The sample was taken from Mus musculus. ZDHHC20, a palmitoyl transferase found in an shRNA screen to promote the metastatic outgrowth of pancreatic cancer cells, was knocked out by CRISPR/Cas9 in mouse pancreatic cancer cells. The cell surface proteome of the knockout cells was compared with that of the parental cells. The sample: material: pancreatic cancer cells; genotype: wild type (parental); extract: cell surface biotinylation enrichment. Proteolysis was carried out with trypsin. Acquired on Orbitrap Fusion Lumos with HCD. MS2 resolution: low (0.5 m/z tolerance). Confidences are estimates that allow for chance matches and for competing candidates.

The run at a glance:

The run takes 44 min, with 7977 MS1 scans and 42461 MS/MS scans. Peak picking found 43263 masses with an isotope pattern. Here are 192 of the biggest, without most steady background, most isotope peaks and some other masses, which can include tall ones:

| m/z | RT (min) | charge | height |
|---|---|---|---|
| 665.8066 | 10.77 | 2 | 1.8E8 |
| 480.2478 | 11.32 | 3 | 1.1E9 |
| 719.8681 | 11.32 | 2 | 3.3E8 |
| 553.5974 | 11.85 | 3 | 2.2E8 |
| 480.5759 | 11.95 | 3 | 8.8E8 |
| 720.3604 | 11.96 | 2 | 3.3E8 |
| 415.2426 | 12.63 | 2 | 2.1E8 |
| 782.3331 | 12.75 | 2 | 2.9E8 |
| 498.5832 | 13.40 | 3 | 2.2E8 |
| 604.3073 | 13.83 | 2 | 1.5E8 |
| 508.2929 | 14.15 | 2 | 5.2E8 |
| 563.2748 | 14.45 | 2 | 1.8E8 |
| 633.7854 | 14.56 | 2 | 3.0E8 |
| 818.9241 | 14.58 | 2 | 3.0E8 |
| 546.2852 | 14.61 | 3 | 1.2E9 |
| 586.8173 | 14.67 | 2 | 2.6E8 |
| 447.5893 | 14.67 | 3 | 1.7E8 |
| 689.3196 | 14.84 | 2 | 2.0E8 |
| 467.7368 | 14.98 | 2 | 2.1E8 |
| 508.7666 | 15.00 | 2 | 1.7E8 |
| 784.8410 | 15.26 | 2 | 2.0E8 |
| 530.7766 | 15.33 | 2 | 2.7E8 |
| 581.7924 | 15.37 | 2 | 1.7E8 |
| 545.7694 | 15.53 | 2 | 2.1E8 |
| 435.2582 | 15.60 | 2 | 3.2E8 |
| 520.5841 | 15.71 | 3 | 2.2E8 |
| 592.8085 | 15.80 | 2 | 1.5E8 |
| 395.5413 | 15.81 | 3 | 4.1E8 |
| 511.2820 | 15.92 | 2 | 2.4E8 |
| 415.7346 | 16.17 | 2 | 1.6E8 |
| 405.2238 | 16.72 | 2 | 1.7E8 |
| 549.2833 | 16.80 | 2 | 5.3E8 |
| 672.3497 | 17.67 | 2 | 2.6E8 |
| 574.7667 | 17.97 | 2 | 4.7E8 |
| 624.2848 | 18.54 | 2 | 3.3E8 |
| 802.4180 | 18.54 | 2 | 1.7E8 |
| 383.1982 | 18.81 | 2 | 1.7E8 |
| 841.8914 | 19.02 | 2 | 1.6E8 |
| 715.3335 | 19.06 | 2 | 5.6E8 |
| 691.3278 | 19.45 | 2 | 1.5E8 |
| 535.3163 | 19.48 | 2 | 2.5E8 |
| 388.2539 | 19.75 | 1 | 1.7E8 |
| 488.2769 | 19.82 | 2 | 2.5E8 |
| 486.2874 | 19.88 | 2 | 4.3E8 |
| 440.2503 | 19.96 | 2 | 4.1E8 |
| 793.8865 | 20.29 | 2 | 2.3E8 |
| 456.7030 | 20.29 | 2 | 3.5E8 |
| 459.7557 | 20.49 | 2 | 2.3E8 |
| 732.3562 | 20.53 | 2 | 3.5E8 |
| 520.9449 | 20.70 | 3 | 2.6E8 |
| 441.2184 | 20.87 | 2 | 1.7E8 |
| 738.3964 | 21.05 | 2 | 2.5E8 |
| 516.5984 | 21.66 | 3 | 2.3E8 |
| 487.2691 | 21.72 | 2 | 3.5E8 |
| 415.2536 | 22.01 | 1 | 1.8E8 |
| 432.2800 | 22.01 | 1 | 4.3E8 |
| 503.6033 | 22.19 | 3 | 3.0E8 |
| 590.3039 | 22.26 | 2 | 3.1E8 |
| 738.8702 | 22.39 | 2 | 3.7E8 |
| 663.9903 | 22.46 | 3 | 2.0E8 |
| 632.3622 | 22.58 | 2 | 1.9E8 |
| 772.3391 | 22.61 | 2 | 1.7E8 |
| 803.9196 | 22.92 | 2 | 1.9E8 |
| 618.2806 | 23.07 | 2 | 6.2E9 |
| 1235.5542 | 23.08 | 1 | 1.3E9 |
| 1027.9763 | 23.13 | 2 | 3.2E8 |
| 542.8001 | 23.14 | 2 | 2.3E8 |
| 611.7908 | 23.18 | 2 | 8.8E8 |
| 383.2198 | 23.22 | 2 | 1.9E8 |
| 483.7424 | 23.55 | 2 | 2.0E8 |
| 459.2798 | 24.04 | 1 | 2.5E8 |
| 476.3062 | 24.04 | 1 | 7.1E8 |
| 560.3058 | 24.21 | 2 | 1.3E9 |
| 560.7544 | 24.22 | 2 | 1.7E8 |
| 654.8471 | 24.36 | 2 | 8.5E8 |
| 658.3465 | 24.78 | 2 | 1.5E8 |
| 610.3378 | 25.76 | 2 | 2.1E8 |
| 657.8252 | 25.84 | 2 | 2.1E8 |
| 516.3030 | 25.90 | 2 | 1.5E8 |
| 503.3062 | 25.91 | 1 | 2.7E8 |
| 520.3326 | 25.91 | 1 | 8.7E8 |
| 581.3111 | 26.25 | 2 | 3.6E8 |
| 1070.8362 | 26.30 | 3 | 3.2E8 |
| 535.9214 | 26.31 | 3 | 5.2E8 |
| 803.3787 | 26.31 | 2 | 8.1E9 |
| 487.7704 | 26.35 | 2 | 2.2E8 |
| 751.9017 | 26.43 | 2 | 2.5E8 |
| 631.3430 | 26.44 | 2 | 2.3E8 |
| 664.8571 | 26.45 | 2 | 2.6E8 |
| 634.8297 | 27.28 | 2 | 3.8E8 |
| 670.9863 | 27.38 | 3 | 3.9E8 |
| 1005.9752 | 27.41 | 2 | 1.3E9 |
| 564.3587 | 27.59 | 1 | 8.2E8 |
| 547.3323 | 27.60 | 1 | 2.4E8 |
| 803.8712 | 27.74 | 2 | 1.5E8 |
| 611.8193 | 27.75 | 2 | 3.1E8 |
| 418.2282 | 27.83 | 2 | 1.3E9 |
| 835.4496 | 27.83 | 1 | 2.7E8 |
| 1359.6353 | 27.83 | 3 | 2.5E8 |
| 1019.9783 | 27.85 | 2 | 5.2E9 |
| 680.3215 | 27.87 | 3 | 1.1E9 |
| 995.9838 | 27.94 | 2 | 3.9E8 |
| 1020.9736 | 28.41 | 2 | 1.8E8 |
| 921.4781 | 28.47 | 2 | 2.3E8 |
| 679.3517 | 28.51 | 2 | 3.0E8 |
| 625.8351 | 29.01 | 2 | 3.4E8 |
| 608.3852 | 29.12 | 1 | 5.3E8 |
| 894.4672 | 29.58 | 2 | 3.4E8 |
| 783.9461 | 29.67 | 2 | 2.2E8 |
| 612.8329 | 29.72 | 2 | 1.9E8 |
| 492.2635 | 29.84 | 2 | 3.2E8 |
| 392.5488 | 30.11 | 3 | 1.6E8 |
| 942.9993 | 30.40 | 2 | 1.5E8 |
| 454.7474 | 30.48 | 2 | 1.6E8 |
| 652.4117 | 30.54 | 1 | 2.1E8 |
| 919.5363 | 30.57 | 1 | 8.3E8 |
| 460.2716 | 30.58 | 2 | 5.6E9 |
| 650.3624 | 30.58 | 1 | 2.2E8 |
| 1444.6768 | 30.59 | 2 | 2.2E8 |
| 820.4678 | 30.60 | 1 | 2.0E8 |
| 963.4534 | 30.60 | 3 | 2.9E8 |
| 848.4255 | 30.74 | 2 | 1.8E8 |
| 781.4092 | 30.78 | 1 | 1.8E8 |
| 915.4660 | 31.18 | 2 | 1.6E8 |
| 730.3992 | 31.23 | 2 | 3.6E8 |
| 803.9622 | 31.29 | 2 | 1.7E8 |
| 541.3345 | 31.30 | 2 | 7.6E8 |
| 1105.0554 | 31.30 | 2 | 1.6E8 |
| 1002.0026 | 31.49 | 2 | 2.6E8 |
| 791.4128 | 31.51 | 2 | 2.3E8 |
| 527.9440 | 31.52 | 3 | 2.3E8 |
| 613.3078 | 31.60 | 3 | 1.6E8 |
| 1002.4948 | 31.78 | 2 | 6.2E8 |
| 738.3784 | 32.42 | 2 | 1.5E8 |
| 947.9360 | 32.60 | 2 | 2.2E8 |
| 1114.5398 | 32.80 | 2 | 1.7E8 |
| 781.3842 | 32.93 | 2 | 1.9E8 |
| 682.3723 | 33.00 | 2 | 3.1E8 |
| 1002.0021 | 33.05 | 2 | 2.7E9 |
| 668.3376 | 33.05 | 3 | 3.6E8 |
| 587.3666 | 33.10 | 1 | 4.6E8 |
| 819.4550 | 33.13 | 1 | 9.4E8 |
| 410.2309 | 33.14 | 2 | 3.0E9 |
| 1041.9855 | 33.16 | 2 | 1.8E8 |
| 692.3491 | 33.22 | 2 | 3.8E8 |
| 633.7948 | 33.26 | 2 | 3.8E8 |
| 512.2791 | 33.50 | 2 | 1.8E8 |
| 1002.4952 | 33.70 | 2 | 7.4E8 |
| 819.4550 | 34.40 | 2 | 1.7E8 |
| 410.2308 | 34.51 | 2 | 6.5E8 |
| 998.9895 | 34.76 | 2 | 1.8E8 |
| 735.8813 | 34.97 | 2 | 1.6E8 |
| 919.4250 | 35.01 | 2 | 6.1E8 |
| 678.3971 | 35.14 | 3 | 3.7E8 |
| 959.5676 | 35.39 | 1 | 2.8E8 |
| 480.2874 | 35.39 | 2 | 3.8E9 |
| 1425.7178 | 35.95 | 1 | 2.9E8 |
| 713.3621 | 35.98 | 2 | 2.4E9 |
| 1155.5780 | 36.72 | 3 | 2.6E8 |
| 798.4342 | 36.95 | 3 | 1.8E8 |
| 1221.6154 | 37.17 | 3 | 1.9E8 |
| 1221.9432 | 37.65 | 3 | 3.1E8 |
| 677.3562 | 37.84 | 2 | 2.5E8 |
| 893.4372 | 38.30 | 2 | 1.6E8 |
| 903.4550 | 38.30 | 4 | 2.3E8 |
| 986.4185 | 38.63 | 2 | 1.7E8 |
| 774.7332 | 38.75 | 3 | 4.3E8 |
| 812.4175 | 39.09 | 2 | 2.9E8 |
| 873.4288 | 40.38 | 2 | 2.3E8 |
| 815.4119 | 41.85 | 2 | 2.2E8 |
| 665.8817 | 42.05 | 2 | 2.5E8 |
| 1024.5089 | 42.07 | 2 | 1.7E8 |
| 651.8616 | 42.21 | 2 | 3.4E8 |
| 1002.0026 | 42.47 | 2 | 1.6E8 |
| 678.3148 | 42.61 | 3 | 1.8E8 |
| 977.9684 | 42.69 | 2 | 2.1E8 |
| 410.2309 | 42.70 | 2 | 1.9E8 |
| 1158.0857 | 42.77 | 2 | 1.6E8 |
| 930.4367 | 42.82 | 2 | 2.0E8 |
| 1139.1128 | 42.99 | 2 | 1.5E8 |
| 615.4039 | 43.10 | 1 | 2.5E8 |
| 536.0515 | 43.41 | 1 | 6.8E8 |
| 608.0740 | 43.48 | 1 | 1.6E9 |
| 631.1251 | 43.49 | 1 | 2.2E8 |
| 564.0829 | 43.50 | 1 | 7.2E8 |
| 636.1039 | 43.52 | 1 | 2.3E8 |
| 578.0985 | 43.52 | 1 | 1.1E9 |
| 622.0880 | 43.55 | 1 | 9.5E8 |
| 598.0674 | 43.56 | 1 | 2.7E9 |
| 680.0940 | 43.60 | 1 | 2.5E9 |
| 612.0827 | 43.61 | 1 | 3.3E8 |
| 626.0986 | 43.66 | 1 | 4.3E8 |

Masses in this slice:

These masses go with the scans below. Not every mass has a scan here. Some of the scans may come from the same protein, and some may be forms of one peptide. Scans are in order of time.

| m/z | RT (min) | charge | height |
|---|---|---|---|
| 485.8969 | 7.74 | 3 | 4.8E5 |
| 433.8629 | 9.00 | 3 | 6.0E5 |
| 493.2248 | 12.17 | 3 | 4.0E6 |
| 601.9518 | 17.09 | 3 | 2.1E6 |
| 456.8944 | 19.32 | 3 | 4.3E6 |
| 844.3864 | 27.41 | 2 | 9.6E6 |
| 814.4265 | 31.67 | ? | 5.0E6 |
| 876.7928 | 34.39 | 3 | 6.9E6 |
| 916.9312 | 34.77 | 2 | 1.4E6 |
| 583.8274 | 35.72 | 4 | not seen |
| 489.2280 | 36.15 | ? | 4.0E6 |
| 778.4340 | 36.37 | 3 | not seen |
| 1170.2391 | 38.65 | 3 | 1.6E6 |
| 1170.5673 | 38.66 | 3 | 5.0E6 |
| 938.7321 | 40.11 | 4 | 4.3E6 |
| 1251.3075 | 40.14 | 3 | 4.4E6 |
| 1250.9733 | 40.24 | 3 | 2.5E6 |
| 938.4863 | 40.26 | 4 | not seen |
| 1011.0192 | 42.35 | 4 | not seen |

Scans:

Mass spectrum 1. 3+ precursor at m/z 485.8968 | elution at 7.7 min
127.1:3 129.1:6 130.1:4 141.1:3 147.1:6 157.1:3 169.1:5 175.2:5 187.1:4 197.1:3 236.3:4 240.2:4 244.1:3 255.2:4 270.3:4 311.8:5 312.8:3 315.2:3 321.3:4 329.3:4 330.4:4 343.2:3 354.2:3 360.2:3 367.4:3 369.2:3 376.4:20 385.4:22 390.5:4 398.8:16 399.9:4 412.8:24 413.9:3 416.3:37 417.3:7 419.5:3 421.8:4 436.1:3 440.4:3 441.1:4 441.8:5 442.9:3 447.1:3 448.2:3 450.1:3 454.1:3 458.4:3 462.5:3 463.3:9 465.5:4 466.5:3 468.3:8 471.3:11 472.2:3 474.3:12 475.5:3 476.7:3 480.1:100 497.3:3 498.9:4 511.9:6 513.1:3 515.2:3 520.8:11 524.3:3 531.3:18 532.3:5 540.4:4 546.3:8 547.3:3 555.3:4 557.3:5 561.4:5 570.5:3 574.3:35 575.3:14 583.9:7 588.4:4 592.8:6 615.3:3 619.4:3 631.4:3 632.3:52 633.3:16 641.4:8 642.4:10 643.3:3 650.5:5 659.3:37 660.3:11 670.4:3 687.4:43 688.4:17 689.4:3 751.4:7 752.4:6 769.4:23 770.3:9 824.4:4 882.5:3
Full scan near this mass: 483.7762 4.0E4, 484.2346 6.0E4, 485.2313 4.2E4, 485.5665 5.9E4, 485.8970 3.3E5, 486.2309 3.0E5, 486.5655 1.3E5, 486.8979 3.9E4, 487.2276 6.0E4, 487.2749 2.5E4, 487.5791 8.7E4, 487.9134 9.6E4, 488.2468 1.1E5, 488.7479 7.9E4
Likeliest peptide: RGEQCIHTDSGPR (0.99)
Fragment assignments: 129.1 [a1], 175.2 [y1], 315.2 [a3], 329.3 [y3], 343.2 [b3], 376.4 [y7-H2O++], 385.4 [y7++], 412.8 [b7++], 416.3 [y4], 417.3 [y4 M+1], 463.3 [b8++], 471.3 [b4], 472.2 [b4 M+1], 480.1 [prec-H2O+++], 520.8 [b9++], 531.3 [y5], 532.3 [y5 M+1], 546.3 [a5], 574.3 [b5], 575.3 [b5 M+1], 632.3 [y6], 633.3 [y6 M+1], 687.4 [b6], 688.4 [b6 M+1], 769.4 [y7], 770.3 [y7 M+1], 824.4 [b7], 882.5 [y8]

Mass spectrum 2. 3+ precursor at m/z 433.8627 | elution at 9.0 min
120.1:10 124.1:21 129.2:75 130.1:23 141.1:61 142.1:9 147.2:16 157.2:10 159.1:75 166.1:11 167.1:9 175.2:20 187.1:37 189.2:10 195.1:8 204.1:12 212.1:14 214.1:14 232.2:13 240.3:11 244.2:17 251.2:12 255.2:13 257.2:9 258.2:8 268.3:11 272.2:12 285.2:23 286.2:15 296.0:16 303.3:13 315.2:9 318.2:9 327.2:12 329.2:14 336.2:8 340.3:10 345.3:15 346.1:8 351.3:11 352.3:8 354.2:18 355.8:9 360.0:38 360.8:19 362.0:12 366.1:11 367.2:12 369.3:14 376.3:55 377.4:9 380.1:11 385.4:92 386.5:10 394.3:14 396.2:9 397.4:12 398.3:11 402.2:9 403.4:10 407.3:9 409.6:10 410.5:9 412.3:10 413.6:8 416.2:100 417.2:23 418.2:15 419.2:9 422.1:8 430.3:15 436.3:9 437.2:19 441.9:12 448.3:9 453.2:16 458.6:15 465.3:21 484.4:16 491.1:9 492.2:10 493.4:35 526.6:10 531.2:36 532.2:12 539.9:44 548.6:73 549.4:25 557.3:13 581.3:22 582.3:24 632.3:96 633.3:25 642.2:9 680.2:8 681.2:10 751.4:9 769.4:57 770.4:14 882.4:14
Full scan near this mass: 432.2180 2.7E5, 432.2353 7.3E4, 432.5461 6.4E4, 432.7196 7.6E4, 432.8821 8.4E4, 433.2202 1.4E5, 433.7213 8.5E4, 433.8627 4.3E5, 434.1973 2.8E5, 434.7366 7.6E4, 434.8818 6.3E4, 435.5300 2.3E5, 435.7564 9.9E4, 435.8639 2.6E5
Compared with scan 1, the neutral mass is about 156.10 Da lighter. The peaks in common include that scan's y1, y3, y4, y6 and y8. Shifted by that mass: that scan's b3 to 187.1 (b2 here), b4 to 315.2 (b3 here).
Likeliest peptide: GEQCIHTDSGPR (0.99)
Fragment assignments: 157.2 [y1-H2O], 159.1 [a2], 175.2 [y1], 187.1 [b2], 255.2 [y2-NH3], 272.2 [y2], 315.2 [b3], 329.2 [y3], 376.3 [b7-H2O++ or y7-H2O++], 385.4 [y7++ or b7++], 416.2 [y4], 417.2 [y4 M+1], 441.9 [y8++], 493.4 [y9++], 531.2 [b5 or y5], 557.3 [y10++], 632.3 [y6], 633.3 [y6 M+1], 769.4 [y7 or b7], 882.4 [y8]

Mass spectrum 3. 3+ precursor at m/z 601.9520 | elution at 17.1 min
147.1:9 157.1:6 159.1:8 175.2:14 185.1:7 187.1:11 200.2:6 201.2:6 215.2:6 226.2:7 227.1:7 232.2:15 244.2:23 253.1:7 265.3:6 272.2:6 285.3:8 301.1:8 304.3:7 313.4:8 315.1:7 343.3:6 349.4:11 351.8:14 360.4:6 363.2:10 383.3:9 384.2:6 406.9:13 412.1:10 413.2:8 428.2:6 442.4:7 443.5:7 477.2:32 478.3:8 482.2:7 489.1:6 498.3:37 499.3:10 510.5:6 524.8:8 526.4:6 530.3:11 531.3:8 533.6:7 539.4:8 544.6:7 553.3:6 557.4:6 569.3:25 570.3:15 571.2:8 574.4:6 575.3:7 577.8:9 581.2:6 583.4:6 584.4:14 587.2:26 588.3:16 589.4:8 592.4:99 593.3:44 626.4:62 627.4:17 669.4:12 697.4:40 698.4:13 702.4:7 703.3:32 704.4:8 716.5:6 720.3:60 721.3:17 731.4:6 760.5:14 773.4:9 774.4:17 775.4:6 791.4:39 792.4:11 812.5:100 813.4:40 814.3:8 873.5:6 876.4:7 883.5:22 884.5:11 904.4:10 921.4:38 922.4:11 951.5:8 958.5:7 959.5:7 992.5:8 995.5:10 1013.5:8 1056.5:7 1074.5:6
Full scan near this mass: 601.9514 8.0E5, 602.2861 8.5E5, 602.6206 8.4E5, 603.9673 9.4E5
Likeliest peptide: RLLDAGADANAQDNM(ox)GR (0.99)
Fragment assignments: 157.1 [y1-H2O], 175.2 [y1], 232.2 [y2], 349.4 [b7++], 383.3 [b3], 406.9 [b8++], 442.4 [b9++], 498.3 [b4], 569.3 [b5], 626.4 [b6], 627.4 [b6 M+1], 669.4 [a7], 697.4 [b7], 698.4 [b7 M+1], 812.5 [b8], 813.4 [b8 M+1], 883.5 [b9], 884.5 [b9 M+1], 904.4 [y8-NH3], 921.4 [y8], 922.4 [y8 M+1], 992.5 [y9]

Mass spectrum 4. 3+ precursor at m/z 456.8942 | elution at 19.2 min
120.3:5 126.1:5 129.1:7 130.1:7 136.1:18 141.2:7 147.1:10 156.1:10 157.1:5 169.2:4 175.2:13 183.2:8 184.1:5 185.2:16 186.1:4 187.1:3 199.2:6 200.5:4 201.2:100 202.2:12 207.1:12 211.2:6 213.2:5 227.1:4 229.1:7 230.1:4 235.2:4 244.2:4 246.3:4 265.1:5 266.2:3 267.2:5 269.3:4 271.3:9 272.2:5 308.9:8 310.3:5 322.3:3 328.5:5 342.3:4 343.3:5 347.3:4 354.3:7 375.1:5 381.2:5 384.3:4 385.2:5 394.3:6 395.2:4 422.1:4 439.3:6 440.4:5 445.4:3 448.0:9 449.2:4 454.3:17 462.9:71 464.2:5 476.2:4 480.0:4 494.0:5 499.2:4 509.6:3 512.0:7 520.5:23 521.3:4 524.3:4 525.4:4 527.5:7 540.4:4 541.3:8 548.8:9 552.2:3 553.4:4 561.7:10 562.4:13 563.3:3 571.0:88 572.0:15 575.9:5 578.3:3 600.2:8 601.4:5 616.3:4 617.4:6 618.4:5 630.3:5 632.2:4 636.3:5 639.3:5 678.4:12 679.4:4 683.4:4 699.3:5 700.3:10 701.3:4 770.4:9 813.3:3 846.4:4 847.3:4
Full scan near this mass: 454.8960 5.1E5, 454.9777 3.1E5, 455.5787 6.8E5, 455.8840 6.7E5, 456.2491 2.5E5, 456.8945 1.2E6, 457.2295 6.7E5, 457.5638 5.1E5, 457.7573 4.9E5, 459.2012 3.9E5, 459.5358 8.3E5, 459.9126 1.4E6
Likeliest peptide: DITDHMDRLPR (0.99)
Fragment assignments: 175.2 [y1], 201.2 [a2], 229.1 [b2], 271.3 [y4++], 308.9 [y7+++], 462.9 [y7++], 520.5 [y8++], 541.3 [y4], 561.7 [y9-H2O++], 571.0 [y9++], 770.4 [y6-NH3]

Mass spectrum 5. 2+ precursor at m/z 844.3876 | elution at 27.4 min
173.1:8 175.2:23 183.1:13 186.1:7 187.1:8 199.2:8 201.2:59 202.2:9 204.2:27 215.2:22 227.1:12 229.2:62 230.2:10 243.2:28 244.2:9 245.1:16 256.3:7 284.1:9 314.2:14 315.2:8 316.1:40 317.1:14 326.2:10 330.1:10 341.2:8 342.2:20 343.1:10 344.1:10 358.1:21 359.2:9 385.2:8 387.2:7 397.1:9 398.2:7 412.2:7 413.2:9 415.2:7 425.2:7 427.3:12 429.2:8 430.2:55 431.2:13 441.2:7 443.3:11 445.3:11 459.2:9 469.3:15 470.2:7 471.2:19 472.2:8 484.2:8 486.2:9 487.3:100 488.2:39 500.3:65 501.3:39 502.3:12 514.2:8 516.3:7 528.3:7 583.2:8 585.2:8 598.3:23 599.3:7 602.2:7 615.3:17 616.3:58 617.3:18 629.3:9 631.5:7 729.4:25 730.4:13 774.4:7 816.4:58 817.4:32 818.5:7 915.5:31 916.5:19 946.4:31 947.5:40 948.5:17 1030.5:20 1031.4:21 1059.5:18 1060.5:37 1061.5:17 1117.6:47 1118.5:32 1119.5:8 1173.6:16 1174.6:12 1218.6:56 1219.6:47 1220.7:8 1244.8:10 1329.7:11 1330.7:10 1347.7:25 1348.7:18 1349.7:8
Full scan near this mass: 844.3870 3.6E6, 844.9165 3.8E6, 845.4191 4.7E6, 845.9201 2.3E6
Likeliest peptide: AEDEALLSEDDPIDR (0.99)
Fragment assignments: 173.1 [a2], 175.2 [y1], 183.1 [b2-H2O], 201.2 [b2], 316.1 [b3], 385.2 [y3-H2O], 427.3 [b4-H2O], 430.2 [y7++], 445.3 [b4], 500.3 [y4], 516.3 [b5], 598.3 [y5-NH3], 599.3 [y5-NH3 M+1], 615.3 [y5], 629.3 [b6], 730.4 [y6], 946.4 [y8], 1059.5 [y9]

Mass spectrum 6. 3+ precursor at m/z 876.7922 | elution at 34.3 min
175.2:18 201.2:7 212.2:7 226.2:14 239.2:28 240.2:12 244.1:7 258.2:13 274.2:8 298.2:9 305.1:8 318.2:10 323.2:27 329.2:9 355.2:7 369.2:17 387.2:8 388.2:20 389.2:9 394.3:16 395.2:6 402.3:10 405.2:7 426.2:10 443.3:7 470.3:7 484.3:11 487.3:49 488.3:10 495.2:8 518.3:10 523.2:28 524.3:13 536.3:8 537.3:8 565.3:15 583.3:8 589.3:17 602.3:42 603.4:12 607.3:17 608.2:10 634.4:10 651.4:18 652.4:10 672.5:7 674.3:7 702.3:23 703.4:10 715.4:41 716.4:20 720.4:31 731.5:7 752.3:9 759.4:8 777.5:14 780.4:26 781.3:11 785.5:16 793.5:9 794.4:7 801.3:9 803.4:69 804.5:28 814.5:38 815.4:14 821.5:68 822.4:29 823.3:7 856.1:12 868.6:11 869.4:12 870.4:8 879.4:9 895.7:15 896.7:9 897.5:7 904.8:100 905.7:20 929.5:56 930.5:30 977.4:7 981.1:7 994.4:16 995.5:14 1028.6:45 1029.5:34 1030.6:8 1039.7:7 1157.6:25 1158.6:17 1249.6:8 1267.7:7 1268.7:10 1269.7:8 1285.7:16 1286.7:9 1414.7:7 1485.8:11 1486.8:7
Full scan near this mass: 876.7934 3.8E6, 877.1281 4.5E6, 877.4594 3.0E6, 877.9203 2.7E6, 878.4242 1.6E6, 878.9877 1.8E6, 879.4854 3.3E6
Likeliest peptide: HTPSLALTPPQAEQEVDVLDVNVR (0.99)
Fragment assignments: 175.2 [y1], 212.2 [b4++], 239.2 [b2], 244.1 [y4++], 274.2 [y2], 318.2 [b3-H2O], 388.2 [y3], 405.2 [b4-H2O], 470.3 [y4-NH3], 487.3 [y4], 488.3 [y4 M+1], 518.3 [b5-H2O], 536.3 [b5], 589.3 [b6-H2O], 602.3 [y5], 603.4 [y5 M+1], 607.3 [b6], 672.5 [b13++], 702.3 [b7-H2O], 703.4 [b7-H2O M+1], 715.4 [y6], 716.4 [y6 M+1], 720.4 [b7], 793.5 [a8], 803.4 [b8-H2O], 804.5 [b8-H2O M+1], 814.5 [y7], 815.4 [y7 M+1], 821.5 [b8], 822.4 [b8 M+1], 856.1 [y15++], 904.8 [y16++], 929.5 [y8], 930.5 [y8 M+1], 1028.6 [y9], 1029.5 [y9 M+1], 1157.6 [y10], 1158.6 [y10 M+1], 1267.7 [y11-H2O], 1268.7 [y11-NH3], 1269.7 [y11-NH3 M+1], 1285.7 [y11], 1286.7 [y11 M+1], 1414.7 [y12], 1485.8 [y13], 1486.8 [y13 M+1]

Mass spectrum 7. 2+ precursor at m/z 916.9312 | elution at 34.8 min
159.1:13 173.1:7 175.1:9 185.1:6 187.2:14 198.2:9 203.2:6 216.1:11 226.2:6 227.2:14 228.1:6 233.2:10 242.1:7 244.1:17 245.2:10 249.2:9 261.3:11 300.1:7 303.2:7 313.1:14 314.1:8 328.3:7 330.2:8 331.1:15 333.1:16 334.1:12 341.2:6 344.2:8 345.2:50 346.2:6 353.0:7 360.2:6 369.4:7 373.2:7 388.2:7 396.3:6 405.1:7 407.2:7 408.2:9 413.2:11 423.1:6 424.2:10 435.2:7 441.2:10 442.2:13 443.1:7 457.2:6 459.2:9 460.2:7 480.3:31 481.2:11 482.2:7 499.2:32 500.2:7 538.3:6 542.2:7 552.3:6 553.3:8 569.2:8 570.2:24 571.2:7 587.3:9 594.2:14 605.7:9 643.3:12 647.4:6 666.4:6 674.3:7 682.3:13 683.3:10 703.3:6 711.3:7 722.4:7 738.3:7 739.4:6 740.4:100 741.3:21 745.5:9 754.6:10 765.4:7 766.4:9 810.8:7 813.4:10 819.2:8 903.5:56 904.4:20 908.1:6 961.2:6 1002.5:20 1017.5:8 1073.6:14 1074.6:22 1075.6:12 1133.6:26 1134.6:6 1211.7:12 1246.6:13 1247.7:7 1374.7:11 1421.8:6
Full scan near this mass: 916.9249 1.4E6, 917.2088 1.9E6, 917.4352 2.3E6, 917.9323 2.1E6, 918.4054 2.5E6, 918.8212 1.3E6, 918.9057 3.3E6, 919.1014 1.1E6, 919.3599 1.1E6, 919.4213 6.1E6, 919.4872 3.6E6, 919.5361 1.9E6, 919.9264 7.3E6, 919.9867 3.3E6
Likeliest peptide: QDSQGALMVYPYFGEK (0.99)
Fragment assignments: 216.1 [a2], 226.2 [b2-H2O], 227.2 [b2-NH3], 244.1 [b2], 303.2 [a3], 313.1 [b3-H2O], 331.1 [b3], 333.1 [y3], 441.2 [b4-H2O], 442.2 [b4-NH3], 459.2 [b4], 480.3 [y4], 481.2 [y4 M+1], 499.2 [b5-NH3], 500.2 [b5-NH3 M+1], 569.2 [b6-H2O], 570.2 [b6-NH3], 571.2 [b6-NH3 M+1], 587.3 [b6], 643.3 [y5], 682.3 [b7-H2O], 722.4 [y6-H2O], 740.4 [y6], 741.3 [y6 M+1], 813.4 [b8-H2O], 903.5 [y7], 904.4 [y7 M+1], 908.1 [prec-H2O++], 1002.5 [y8], 1133.6 [y9], 1134.6 [y9 M+1], 1246.6 [y10], 1247.7 [y10 M+1], 1374.7 [y12]

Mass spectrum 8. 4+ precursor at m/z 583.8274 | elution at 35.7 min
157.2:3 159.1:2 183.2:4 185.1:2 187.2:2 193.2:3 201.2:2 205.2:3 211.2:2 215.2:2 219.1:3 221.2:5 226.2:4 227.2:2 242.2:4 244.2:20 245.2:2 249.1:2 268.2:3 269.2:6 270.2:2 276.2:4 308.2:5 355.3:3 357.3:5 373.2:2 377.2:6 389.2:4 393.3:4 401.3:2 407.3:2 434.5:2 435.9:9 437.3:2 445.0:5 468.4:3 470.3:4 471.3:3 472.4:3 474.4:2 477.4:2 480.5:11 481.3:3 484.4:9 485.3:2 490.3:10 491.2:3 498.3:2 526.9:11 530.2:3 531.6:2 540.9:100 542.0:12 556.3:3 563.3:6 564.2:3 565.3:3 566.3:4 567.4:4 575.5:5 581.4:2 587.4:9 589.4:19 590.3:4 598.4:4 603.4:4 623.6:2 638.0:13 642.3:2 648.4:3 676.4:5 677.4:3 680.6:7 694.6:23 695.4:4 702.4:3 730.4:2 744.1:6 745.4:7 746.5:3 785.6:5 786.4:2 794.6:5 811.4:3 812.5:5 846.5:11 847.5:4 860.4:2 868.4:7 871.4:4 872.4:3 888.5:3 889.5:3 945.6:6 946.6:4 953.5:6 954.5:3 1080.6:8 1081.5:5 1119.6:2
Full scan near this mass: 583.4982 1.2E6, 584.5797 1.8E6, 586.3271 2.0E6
Likeliest peptide: HMSTQREPLPPIVTFQLIPK (0.99)
Fragment assignments: 244.2 [y2], 269.2 [b2], 357.3 [y3], 435.9 [b7++], 470.3 [y4], 484.4 [b8++], 540.9 [b9++], 589.4 [b10++], 598.4 [y5], 638.0 [b11++], 694.6 [b12++], 745.4 [y6], 746.5 [y6 M+1], 846.5 [y7], 847.5 [y7 M+1], 945.6 [y8], 946.6 [y8 M+1], 1080.6 [b9], 1081.5 [b9 M+1]

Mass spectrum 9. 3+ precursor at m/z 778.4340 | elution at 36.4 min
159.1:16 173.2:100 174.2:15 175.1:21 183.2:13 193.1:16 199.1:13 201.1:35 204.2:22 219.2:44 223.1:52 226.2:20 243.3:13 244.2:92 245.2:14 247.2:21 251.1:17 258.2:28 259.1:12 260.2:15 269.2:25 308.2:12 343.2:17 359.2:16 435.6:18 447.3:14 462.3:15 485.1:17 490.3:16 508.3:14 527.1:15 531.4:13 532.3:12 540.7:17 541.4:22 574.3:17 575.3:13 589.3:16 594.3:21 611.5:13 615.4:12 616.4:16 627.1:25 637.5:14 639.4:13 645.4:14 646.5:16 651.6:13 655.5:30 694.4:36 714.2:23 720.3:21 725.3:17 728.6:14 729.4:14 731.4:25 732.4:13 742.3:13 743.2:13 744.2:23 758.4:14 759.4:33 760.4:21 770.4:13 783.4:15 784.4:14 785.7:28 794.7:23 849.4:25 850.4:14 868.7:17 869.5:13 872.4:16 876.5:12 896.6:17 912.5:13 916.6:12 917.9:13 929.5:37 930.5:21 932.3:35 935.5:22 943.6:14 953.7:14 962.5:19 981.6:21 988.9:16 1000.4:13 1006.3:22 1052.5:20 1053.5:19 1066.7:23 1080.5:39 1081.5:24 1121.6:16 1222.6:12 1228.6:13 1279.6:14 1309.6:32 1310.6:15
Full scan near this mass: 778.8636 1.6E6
Likeliest peptide: HMSTQREPLPPIVTFQLIPK selected as M+1 (0.90)
Fragment assignments: 226.2 [y2-H2O], 244.2 [y2], 251.1 [b2-H2O], 269.2 [b2], 589.3 [b10++], 627.1 [y11++], 694.4 [b12++], 744.2 [b13++], 794.7 [b14++], 932.3 [b16++], 988.9 [b17++ or y17++], 1080.5 [b9], 1081.5 [b9 M+1]

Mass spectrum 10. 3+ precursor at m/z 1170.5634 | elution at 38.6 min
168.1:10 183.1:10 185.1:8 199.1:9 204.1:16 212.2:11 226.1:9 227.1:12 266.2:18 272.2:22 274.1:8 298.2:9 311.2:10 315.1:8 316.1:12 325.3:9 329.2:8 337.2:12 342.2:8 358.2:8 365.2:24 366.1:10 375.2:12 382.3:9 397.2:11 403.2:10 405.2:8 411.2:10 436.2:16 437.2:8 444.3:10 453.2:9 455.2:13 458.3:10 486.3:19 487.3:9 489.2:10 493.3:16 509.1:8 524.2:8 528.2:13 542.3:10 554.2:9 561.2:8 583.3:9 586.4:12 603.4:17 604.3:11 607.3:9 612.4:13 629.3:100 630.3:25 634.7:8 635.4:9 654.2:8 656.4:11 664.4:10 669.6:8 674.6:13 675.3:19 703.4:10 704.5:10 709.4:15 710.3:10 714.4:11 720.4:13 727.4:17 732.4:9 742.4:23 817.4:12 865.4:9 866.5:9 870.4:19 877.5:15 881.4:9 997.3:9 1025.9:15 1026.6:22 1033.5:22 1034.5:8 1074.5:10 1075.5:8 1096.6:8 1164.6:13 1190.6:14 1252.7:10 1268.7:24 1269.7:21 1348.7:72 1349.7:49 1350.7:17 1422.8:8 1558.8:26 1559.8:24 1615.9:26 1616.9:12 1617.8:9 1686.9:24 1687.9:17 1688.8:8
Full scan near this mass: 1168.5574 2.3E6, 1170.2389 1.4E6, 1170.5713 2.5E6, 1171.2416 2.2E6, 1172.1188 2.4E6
Likeliest peptide: GSIAQAAGAPQ(deam)TQSSCPPAVAGPLPSMYQIPEMPR (0.45); or GSIAQAAGAPQTQ(deam)SSCPPAVAGPLPSMYQIPEMPR (0.35); or GSIAQAAGAPQTQSSCPPAVAGPLPSMYQIPEMPR selected as M+1 (0.10)
Fragment assignments, taking the likeliest candidate: 272.2 [y2], 311.2 [b4-H2O], 315.1 [y5++], 329.2 [b4], 403.2 [y3], 528.2 [b6], 629.3 [y5], 630.3 [y5 M+1], 656.4 [b8], 709.4 [b9-H2O], 727.4 [b9], 742.4 [y6], 870.4 [y7], 1033.5 [y8], 1034.5 [y8 M+1], 1348.7 [y11], 1349.7 [y11 M+1], 1558.8 [y13], 1559.8 [y13 M+1], 1615.9 [y14], 1616.9 [y14 M+1], 1686.9 [y15], 1687.9 [y15 M+1]

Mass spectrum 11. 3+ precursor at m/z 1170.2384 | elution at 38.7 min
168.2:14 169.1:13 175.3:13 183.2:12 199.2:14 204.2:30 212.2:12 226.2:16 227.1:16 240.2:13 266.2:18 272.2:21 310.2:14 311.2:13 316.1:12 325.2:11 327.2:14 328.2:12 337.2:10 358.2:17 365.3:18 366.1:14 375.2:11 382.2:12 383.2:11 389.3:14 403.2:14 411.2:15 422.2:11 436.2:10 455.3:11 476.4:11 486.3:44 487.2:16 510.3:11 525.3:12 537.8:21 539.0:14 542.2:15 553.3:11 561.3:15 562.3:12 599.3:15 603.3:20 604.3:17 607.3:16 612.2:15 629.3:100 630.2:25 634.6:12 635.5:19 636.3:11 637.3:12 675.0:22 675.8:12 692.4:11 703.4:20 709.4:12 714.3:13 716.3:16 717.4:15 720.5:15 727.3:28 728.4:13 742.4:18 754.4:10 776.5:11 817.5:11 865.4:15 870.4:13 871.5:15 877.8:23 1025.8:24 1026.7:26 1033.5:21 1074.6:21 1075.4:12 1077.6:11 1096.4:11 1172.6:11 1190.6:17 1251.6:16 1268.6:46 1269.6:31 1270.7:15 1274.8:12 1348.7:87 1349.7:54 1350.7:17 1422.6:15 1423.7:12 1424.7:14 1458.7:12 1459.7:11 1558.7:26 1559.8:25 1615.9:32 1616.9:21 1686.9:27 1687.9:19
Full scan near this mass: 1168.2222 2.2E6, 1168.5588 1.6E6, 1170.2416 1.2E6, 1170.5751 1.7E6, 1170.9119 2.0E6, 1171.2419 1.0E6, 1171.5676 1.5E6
Likeliest peptide: GSIAQAAGAPQTQSSCPPAVAGPLPSMYQIPEMPR (0.98)
Fragment assignments: 175.3 [y1], 240.2 [b3-H2O], 272.2 [y2], 403.2 [y3], 510.3 [b6-H2O], 599.3 [b7], 629.3 [y5], 630.2 [y5 M+1], 675.0 [y11++], 709.4 [b9-H2O], 727.3 [b9], 728.4 [b9 M+1], 742.4 [y6], 870.4 [y7], 1033.5 [y8], 1077.6 [y20++], 1251.6 [y10], 1268.6 [b14], 1269.6 [b14 M+1], 1348.7 [y11], 1349.7 [y11 M+1], 1458.7 [b16], 1459.7 [b16 M+1], 1558.7 [y13], 1559.8 [y13 M+1], 1615.9 [y14], 1616.9 [y14 M+1], 1686.9 [y15], 1687.9 [y15 M+1]

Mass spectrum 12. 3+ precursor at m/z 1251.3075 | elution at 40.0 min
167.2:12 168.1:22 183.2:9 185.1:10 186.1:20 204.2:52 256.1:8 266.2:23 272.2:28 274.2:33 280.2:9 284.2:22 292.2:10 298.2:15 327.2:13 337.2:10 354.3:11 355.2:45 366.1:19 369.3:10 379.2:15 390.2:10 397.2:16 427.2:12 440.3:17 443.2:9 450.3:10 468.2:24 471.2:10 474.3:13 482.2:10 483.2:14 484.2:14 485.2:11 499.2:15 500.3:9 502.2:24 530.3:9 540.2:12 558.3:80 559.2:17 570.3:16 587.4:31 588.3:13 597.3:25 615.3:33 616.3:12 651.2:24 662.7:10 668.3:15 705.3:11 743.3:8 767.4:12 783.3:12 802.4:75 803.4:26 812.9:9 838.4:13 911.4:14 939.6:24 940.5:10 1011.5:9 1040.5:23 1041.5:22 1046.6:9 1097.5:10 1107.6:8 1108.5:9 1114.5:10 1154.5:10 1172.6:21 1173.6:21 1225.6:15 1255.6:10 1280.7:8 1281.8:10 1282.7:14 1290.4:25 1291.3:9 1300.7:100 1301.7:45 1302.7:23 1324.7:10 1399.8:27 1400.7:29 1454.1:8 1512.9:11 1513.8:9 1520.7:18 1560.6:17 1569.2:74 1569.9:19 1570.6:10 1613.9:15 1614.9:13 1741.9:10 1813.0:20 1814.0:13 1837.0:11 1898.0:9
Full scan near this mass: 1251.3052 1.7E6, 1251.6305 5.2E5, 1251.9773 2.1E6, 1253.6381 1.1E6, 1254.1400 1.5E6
Likeliest peptide: LPSVAFPPTMMPQQEGQVAQTIVPTYHPFPASVGK selected as M+1 (0.85)
Fragment assignments: 183.2 [a2], 186.1 [y2-H2O], 204.2 [y2], 298.2 [b3], 369.3 [a4], 379.2 [b4-H2O], 390.2 [y4], 397.2 [b4], 440.3 [a5], 443.2 [y5-H2O], 450.3 [b5-H2O], 468.2 [b5], 540.2 [y6-H2O], 558.3 [y6], 559.2 [y6 M+1], 597.3 [b6-H2O], 615.3 [b6], 616.3 [b6 M+1], 705.3 [y7], 802.4 [y8], 803.4 [y8 M+1], 939.6 [y9], 940.5 [y9 M+1], 1154.5 [b11-H2O], 1172.6 [b11], 1282.7 [y12-H2O], 1290.4 [y24++], 1300.7 [y12], 1301.7 [y12 M+1], 1399.8 [y13], 1400.7 [y13 M+1], 1512.9 [y14], 1513.8 [y14 M+1], 1520.7 [y28++], 1569.2 [y29++], 1613.9 [y15], 1614.9 [y15 M+1], 1741.9 [y16], 1813.0 [y17], 1814.0 [y17 M+1]

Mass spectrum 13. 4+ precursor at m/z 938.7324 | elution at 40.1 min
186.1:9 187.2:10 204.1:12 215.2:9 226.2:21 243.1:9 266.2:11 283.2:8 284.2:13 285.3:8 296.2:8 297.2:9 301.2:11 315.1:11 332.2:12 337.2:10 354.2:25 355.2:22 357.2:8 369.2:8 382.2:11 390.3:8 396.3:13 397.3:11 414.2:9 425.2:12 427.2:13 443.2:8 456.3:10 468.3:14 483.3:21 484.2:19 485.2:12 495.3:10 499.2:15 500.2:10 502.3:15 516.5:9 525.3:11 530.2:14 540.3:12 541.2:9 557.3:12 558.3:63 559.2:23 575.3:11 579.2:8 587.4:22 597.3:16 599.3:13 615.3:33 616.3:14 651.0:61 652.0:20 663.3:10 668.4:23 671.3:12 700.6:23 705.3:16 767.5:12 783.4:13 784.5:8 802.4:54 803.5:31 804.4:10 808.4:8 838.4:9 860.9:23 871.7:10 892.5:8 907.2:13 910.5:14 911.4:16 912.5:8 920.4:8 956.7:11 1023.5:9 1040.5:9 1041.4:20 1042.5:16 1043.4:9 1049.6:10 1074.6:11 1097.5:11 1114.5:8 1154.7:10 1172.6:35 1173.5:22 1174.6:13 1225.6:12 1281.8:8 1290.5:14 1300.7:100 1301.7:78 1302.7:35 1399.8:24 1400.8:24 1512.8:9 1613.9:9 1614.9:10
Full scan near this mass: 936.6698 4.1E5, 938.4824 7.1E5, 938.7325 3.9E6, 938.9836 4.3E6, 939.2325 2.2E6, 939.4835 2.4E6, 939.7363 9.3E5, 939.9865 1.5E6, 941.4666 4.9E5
Likeliest peptide: LPSVAFPPTMMPQQEGQVAQTIVPTYHPFPASVGK selected as M+1 (0.80); or LPSVAFPPTMMPQQEGQ(deam)VAQTIVPTYHPFPASVGK (0.05)
Fragment assignments, taking the likeliest candidate: 186.1 [y2-H2O], 204.1 [y2], 369.2 [a4], 390.3 [y4], 443.2 [y5-H2O], 468.3 [b5], 540.3 [y6-H2O], 558.3 [y6], 559.2 [y6 M+1], 597.3 [b6-H2O], 615.3 [b6], 616.3 [b6 M+1], 651.0 [y12++], 700.6 [y13++], 705.3 [y7], 802.4 [y8], 803.5 [y8 M+1], 871.7 [y16++], 892.5 [b9-H2O], 907.2 [y17++], 910.5 [b9], 911.4 [b17-H2O++], 920.4 [b17++], 956.7 [y18++], 1023.5 [b10-H2O], 1041.4 [b10], 1042.5 [b10 M+1], 1172.6 [b11], 1173.5 [b11 M+1], 1300.7 [y12], 1301.7 [y12 M+1], 1399.8 [y13], 1400.8 [y13 M+1], 1512.8 [y14], 1613.9 [y15], 1614.9 [y15 M+1]

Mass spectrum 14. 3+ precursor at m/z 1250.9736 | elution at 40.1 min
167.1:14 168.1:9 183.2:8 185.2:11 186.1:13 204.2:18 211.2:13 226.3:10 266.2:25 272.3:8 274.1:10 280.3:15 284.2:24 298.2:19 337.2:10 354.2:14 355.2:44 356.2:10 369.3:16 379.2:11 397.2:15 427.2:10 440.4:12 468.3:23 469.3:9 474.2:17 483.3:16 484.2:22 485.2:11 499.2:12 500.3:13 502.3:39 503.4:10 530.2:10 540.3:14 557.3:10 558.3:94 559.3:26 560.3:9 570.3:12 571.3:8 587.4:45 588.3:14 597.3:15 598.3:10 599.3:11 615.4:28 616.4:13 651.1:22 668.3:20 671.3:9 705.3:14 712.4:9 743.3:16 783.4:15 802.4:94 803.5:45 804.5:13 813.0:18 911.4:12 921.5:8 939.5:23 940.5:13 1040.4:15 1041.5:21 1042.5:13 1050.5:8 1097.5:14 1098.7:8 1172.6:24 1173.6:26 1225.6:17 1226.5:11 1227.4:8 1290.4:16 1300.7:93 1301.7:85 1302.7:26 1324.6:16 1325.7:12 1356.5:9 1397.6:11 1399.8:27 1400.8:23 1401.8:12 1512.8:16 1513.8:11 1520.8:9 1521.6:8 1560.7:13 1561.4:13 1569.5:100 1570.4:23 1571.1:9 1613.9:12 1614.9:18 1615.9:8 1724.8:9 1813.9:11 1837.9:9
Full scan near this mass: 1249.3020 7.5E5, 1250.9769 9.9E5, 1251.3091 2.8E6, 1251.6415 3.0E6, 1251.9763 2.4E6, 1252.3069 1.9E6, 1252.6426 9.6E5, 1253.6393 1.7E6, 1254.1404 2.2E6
Likeliest peptide: LPSVAFPPTMMPQQEGQVAQTIVPTYHPFPASVGK (0.99)
Fragment assignments: 183.2 [a2], 186.1 [y2-H2O], 204.2 [y2], 211.2 [b2], 298.2 [b3], 369.3 [a4], 379.2 [b4-H2O], 397.2 [b4], 468.3 [b5], 469.3 [b5 M+1], 540.3 [y6-H2O], 558.3 [y6], 559.3 [y6 M+1], 615.4 [b6], 616.4 [b6 M+1], 651.1 [y12++], 705.3 [y7], 712.4 [b7], 802.4 [y8], 803.5 [y8 M+1], 911.4 [b17-H2O++], 921.5 [y9-H2O], 939.5 [y9], 940.5 [y9 M+1], 1041.5 [b10], 1042.5 [b10 M+1], 1172.6 [b11], 1290.4 [y24++], 1300.7 [y12], 1301.7 [y12 M+1], 1397.6 [b13], 1399.8 [y13], 1400.8 [y13 M+1], 1512.8 [y14], 1513.8 [y14 M+1], 1613.9 [y15], 1724.8 [b32++ or y16-NH3]

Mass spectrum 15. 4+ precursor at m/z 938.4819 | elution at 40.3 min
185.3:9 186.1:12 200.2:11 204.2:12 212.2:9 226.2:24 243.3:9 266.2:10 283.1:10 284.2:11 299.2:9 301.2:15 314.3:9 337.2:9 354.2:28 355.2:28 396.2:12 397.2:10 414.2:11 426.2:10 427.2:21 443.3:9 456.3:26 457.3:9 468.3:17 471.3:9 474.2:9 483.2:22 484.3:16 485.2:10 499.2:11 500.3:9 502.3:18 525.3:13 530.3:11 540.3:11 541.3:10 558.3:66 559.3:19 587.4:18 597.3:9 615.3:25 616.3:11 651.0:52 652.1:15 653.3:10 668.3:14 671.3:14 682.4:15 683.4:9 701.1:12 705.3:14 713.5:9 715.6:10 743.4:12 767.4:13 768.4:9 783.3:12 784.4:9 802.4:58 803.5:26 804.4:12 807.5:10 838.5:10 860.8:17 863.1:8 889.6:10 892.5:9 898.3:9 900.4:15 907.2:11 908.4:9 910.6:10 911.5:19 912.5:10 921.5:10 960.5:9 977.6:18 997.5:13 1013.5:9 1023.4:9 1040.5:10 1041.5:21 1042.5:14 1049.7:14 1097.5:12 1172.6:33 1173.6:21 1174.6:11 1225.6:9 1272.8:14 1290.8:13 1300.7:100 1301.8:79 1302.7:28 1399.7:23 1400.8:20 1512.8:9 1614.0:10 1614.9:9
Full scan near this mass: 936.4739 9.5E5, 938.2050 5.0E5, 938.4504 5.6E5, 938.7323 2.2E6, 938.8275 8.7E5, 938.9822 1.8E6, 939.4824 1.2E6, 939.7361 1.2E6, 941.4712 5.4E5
The same neutral mass as scan 14, at another charge and at about the same time. Shared peaks include scan 14's y6, y7, y8, y12, y12++, y13, y14 and y15.
Likeliest peptide: LPSVAFPPTMMPQQEGQVAQTIVPTYHPFPASVGK (0.99)
Fragment assignments: 186.1 [y2-H2O], 204.2 [y2], 443.3 [y5-H2O], 468.3 [b5], 540.3 [y6-H2O], 558.3 [y6], 559.3 [y6 M+1], 597.3 [b6-H2O], 615.3 [b6], 616.3 [b6 M+1], 651.0 [y12++], 705.3 [y7], 802.4 [y8], 803.5 [y8 M+1], 807.5 [y15++], 892.5 [b9-H2O], 907.2 [y17++], 910.6 [b9], 921.5 [y9-H2O], 1041.5 [b10], 1042.5 [b10 M+1], 1172.6 [b11], 1173.6 [b11 M+1], 1300.7 [y12], 1301.8 [y12 M+1], 1399.7 [y13], 1400.8 [y13 M+1], 1512.8 [y14], 1614.0 [y15], 1614.9 [y15 M+1]

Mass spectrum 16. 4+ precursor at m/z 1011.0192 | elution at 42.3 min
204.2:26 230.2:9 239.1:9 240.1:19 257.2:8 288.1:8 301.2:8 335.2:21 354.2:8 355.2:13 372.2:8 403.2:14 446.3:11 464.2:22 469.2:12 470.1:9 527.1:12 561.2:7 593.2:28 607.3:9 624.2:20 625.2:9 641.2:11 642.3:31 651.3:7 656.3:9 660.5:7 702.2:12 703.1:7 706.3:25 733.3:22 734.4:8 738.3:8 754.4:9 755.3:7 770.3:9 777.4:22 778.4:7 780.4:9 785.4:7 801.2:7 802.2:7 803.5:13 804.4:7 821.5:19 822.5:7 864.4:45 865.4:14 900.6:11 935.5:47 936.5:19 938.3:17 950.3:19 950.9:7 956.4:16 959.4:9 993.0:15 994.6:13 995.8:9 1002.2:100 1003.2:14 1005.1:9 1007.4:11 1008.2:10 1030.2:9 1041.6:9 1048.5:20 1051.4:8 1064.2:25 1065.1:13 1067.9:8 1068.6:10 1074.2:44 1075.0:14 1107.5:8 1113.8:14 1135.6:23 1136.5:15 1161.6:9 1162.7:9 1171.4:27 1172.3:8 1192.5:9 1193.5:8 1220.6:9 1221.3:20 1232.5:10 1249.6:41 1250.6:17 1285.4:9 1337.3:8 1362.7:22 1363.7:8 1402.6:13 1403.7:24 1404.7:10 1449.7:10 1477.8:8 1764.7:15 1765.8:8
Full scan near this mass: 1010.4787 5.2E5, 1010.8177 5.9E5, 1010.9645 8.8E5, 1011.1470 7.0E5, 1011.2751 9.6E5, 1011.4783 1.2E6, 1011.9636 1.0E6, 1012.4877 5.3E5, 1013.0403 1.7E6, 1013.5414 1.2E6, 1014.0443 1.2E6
Likeliest peptide: HTPSLALTPPQAEQEVDVLDVNVRGPDGCTPLMLASLR selected as M+1 (0.55); or HTPSLALTPPQAEQ(deam)EVDVLDVNVRGPDGCTPLMLASLR (0.10); or HTPSLALTPPQAEQEVDVLDVN(deam)VRGPDGCTPLMLASLR (0.10); or HTPSLALTPPQ(deam)AEQEVDVLDVNVRGPDGCTPLMLASLR (0.05)
Fragment assignments, taking the likeliest candidate: 239.1 [b2], 288.1 [y2], 446.3 [y4], 607.3 [b6], 785.4 [y7-H2O], 801.2 [b15++], 803.5 [y7], 804.4 [y7 M+1], 821.5 [b8], 822.5 [b8 M+1], 900.6 [y8 or y17++], 1005.1 [b19-H2O++], 1007.4 [y19++], 1064.2 [y20++], 1074.2 [y30+++], 1113.8 [y21++], 1161.6 [y11], 1171.4 [y22++], 1220.6 [y23++], 1285.4 [y24++], 1449.7 [y27++]

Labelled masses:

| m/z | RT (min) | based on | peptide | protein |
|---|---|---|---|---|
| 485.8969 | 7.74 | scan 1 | RGEQCIHTDSGPR | Notch2 |
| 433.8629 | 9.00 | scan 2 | GEQCIHTDSGPR | Notch2 |
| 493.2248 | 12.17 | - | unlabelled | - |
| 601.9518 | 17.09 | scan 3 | RLLDAGADANAQDNM(ox)GR | Notch2 |
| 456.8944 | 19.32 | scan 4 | DITDHMDRLPR | Notch2 (or a close relative) |
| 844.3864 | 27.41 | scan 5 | AEDEALLSEDDPIDR | Notch2 |
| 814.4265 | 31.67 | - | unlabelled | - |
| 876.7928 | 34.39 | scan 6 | HTPSLALTPPQAEQEVDVLDVNVR | Notch2 |
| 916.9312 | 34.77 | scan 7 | QDSQGALMVYPYFGEK | Notch2 |
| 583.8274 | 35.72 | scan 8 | HMSTQREPLPPIVTFQLIPK | Notch2 |
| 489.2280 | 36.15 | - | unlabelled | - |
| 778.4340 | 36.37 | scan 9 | HMSTQREPLPPIVTFQLIPK selected as M+1 | Notch2 |
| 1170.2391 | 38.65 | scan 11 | GSIAQAAGAPQTQSSCPPAVAGPLPSMYQIPEMPR | Notch2 |
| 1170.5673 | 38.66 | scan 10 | GSIAQAAGAPQ(deam)TQSSCPPAVAGPLPSMYQIPEMPR (uncertain) | Notch2 |
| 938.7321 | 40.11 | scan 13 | LPSVAFPPTMMPQQEGQVAQTIVPTYHPFPASVGK selected as M+1 (modification uncertain) | Notch2 |
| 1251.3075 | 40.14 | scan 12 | LPSVAFPPTMMPQQEGQVAQTIVPTYHPFPASVGK selected as M+1 | Notch2 |
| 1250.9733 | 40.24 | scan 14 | LPSVAFPPTMMPQQEGQVAQTIVPTYHPFPASVGK | Notch2 |
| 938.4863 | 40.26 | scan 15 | LPSVAFPPTMMPQQEGQVAQTIVPTYHPFPASVGK | Notch2 |
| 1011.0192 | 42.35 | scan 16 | HTPSLALTPPQAEQEVDVLDVNVRGPDGCTPLMLASLR selected as M+1 (uncertain) | Notch2, if the peptide is right |

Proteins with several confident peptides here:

- Scans 1, 2, 3, 4, 5, 6, 7, 8, 9, 10, 11, 12, 13, 14 and 15: 10 peptides of Neurogenic locus notch homolog protein 2 (Notch2, O35516). These scans cover residues 1353-1365, 1581-1596, 1773-1787, 1802-1825, 1896-1912, 2038-2048 and 2295-2384 of its 2473 residues. 1 of the peptides could also come from a close relative. Scan 16 may belong here too.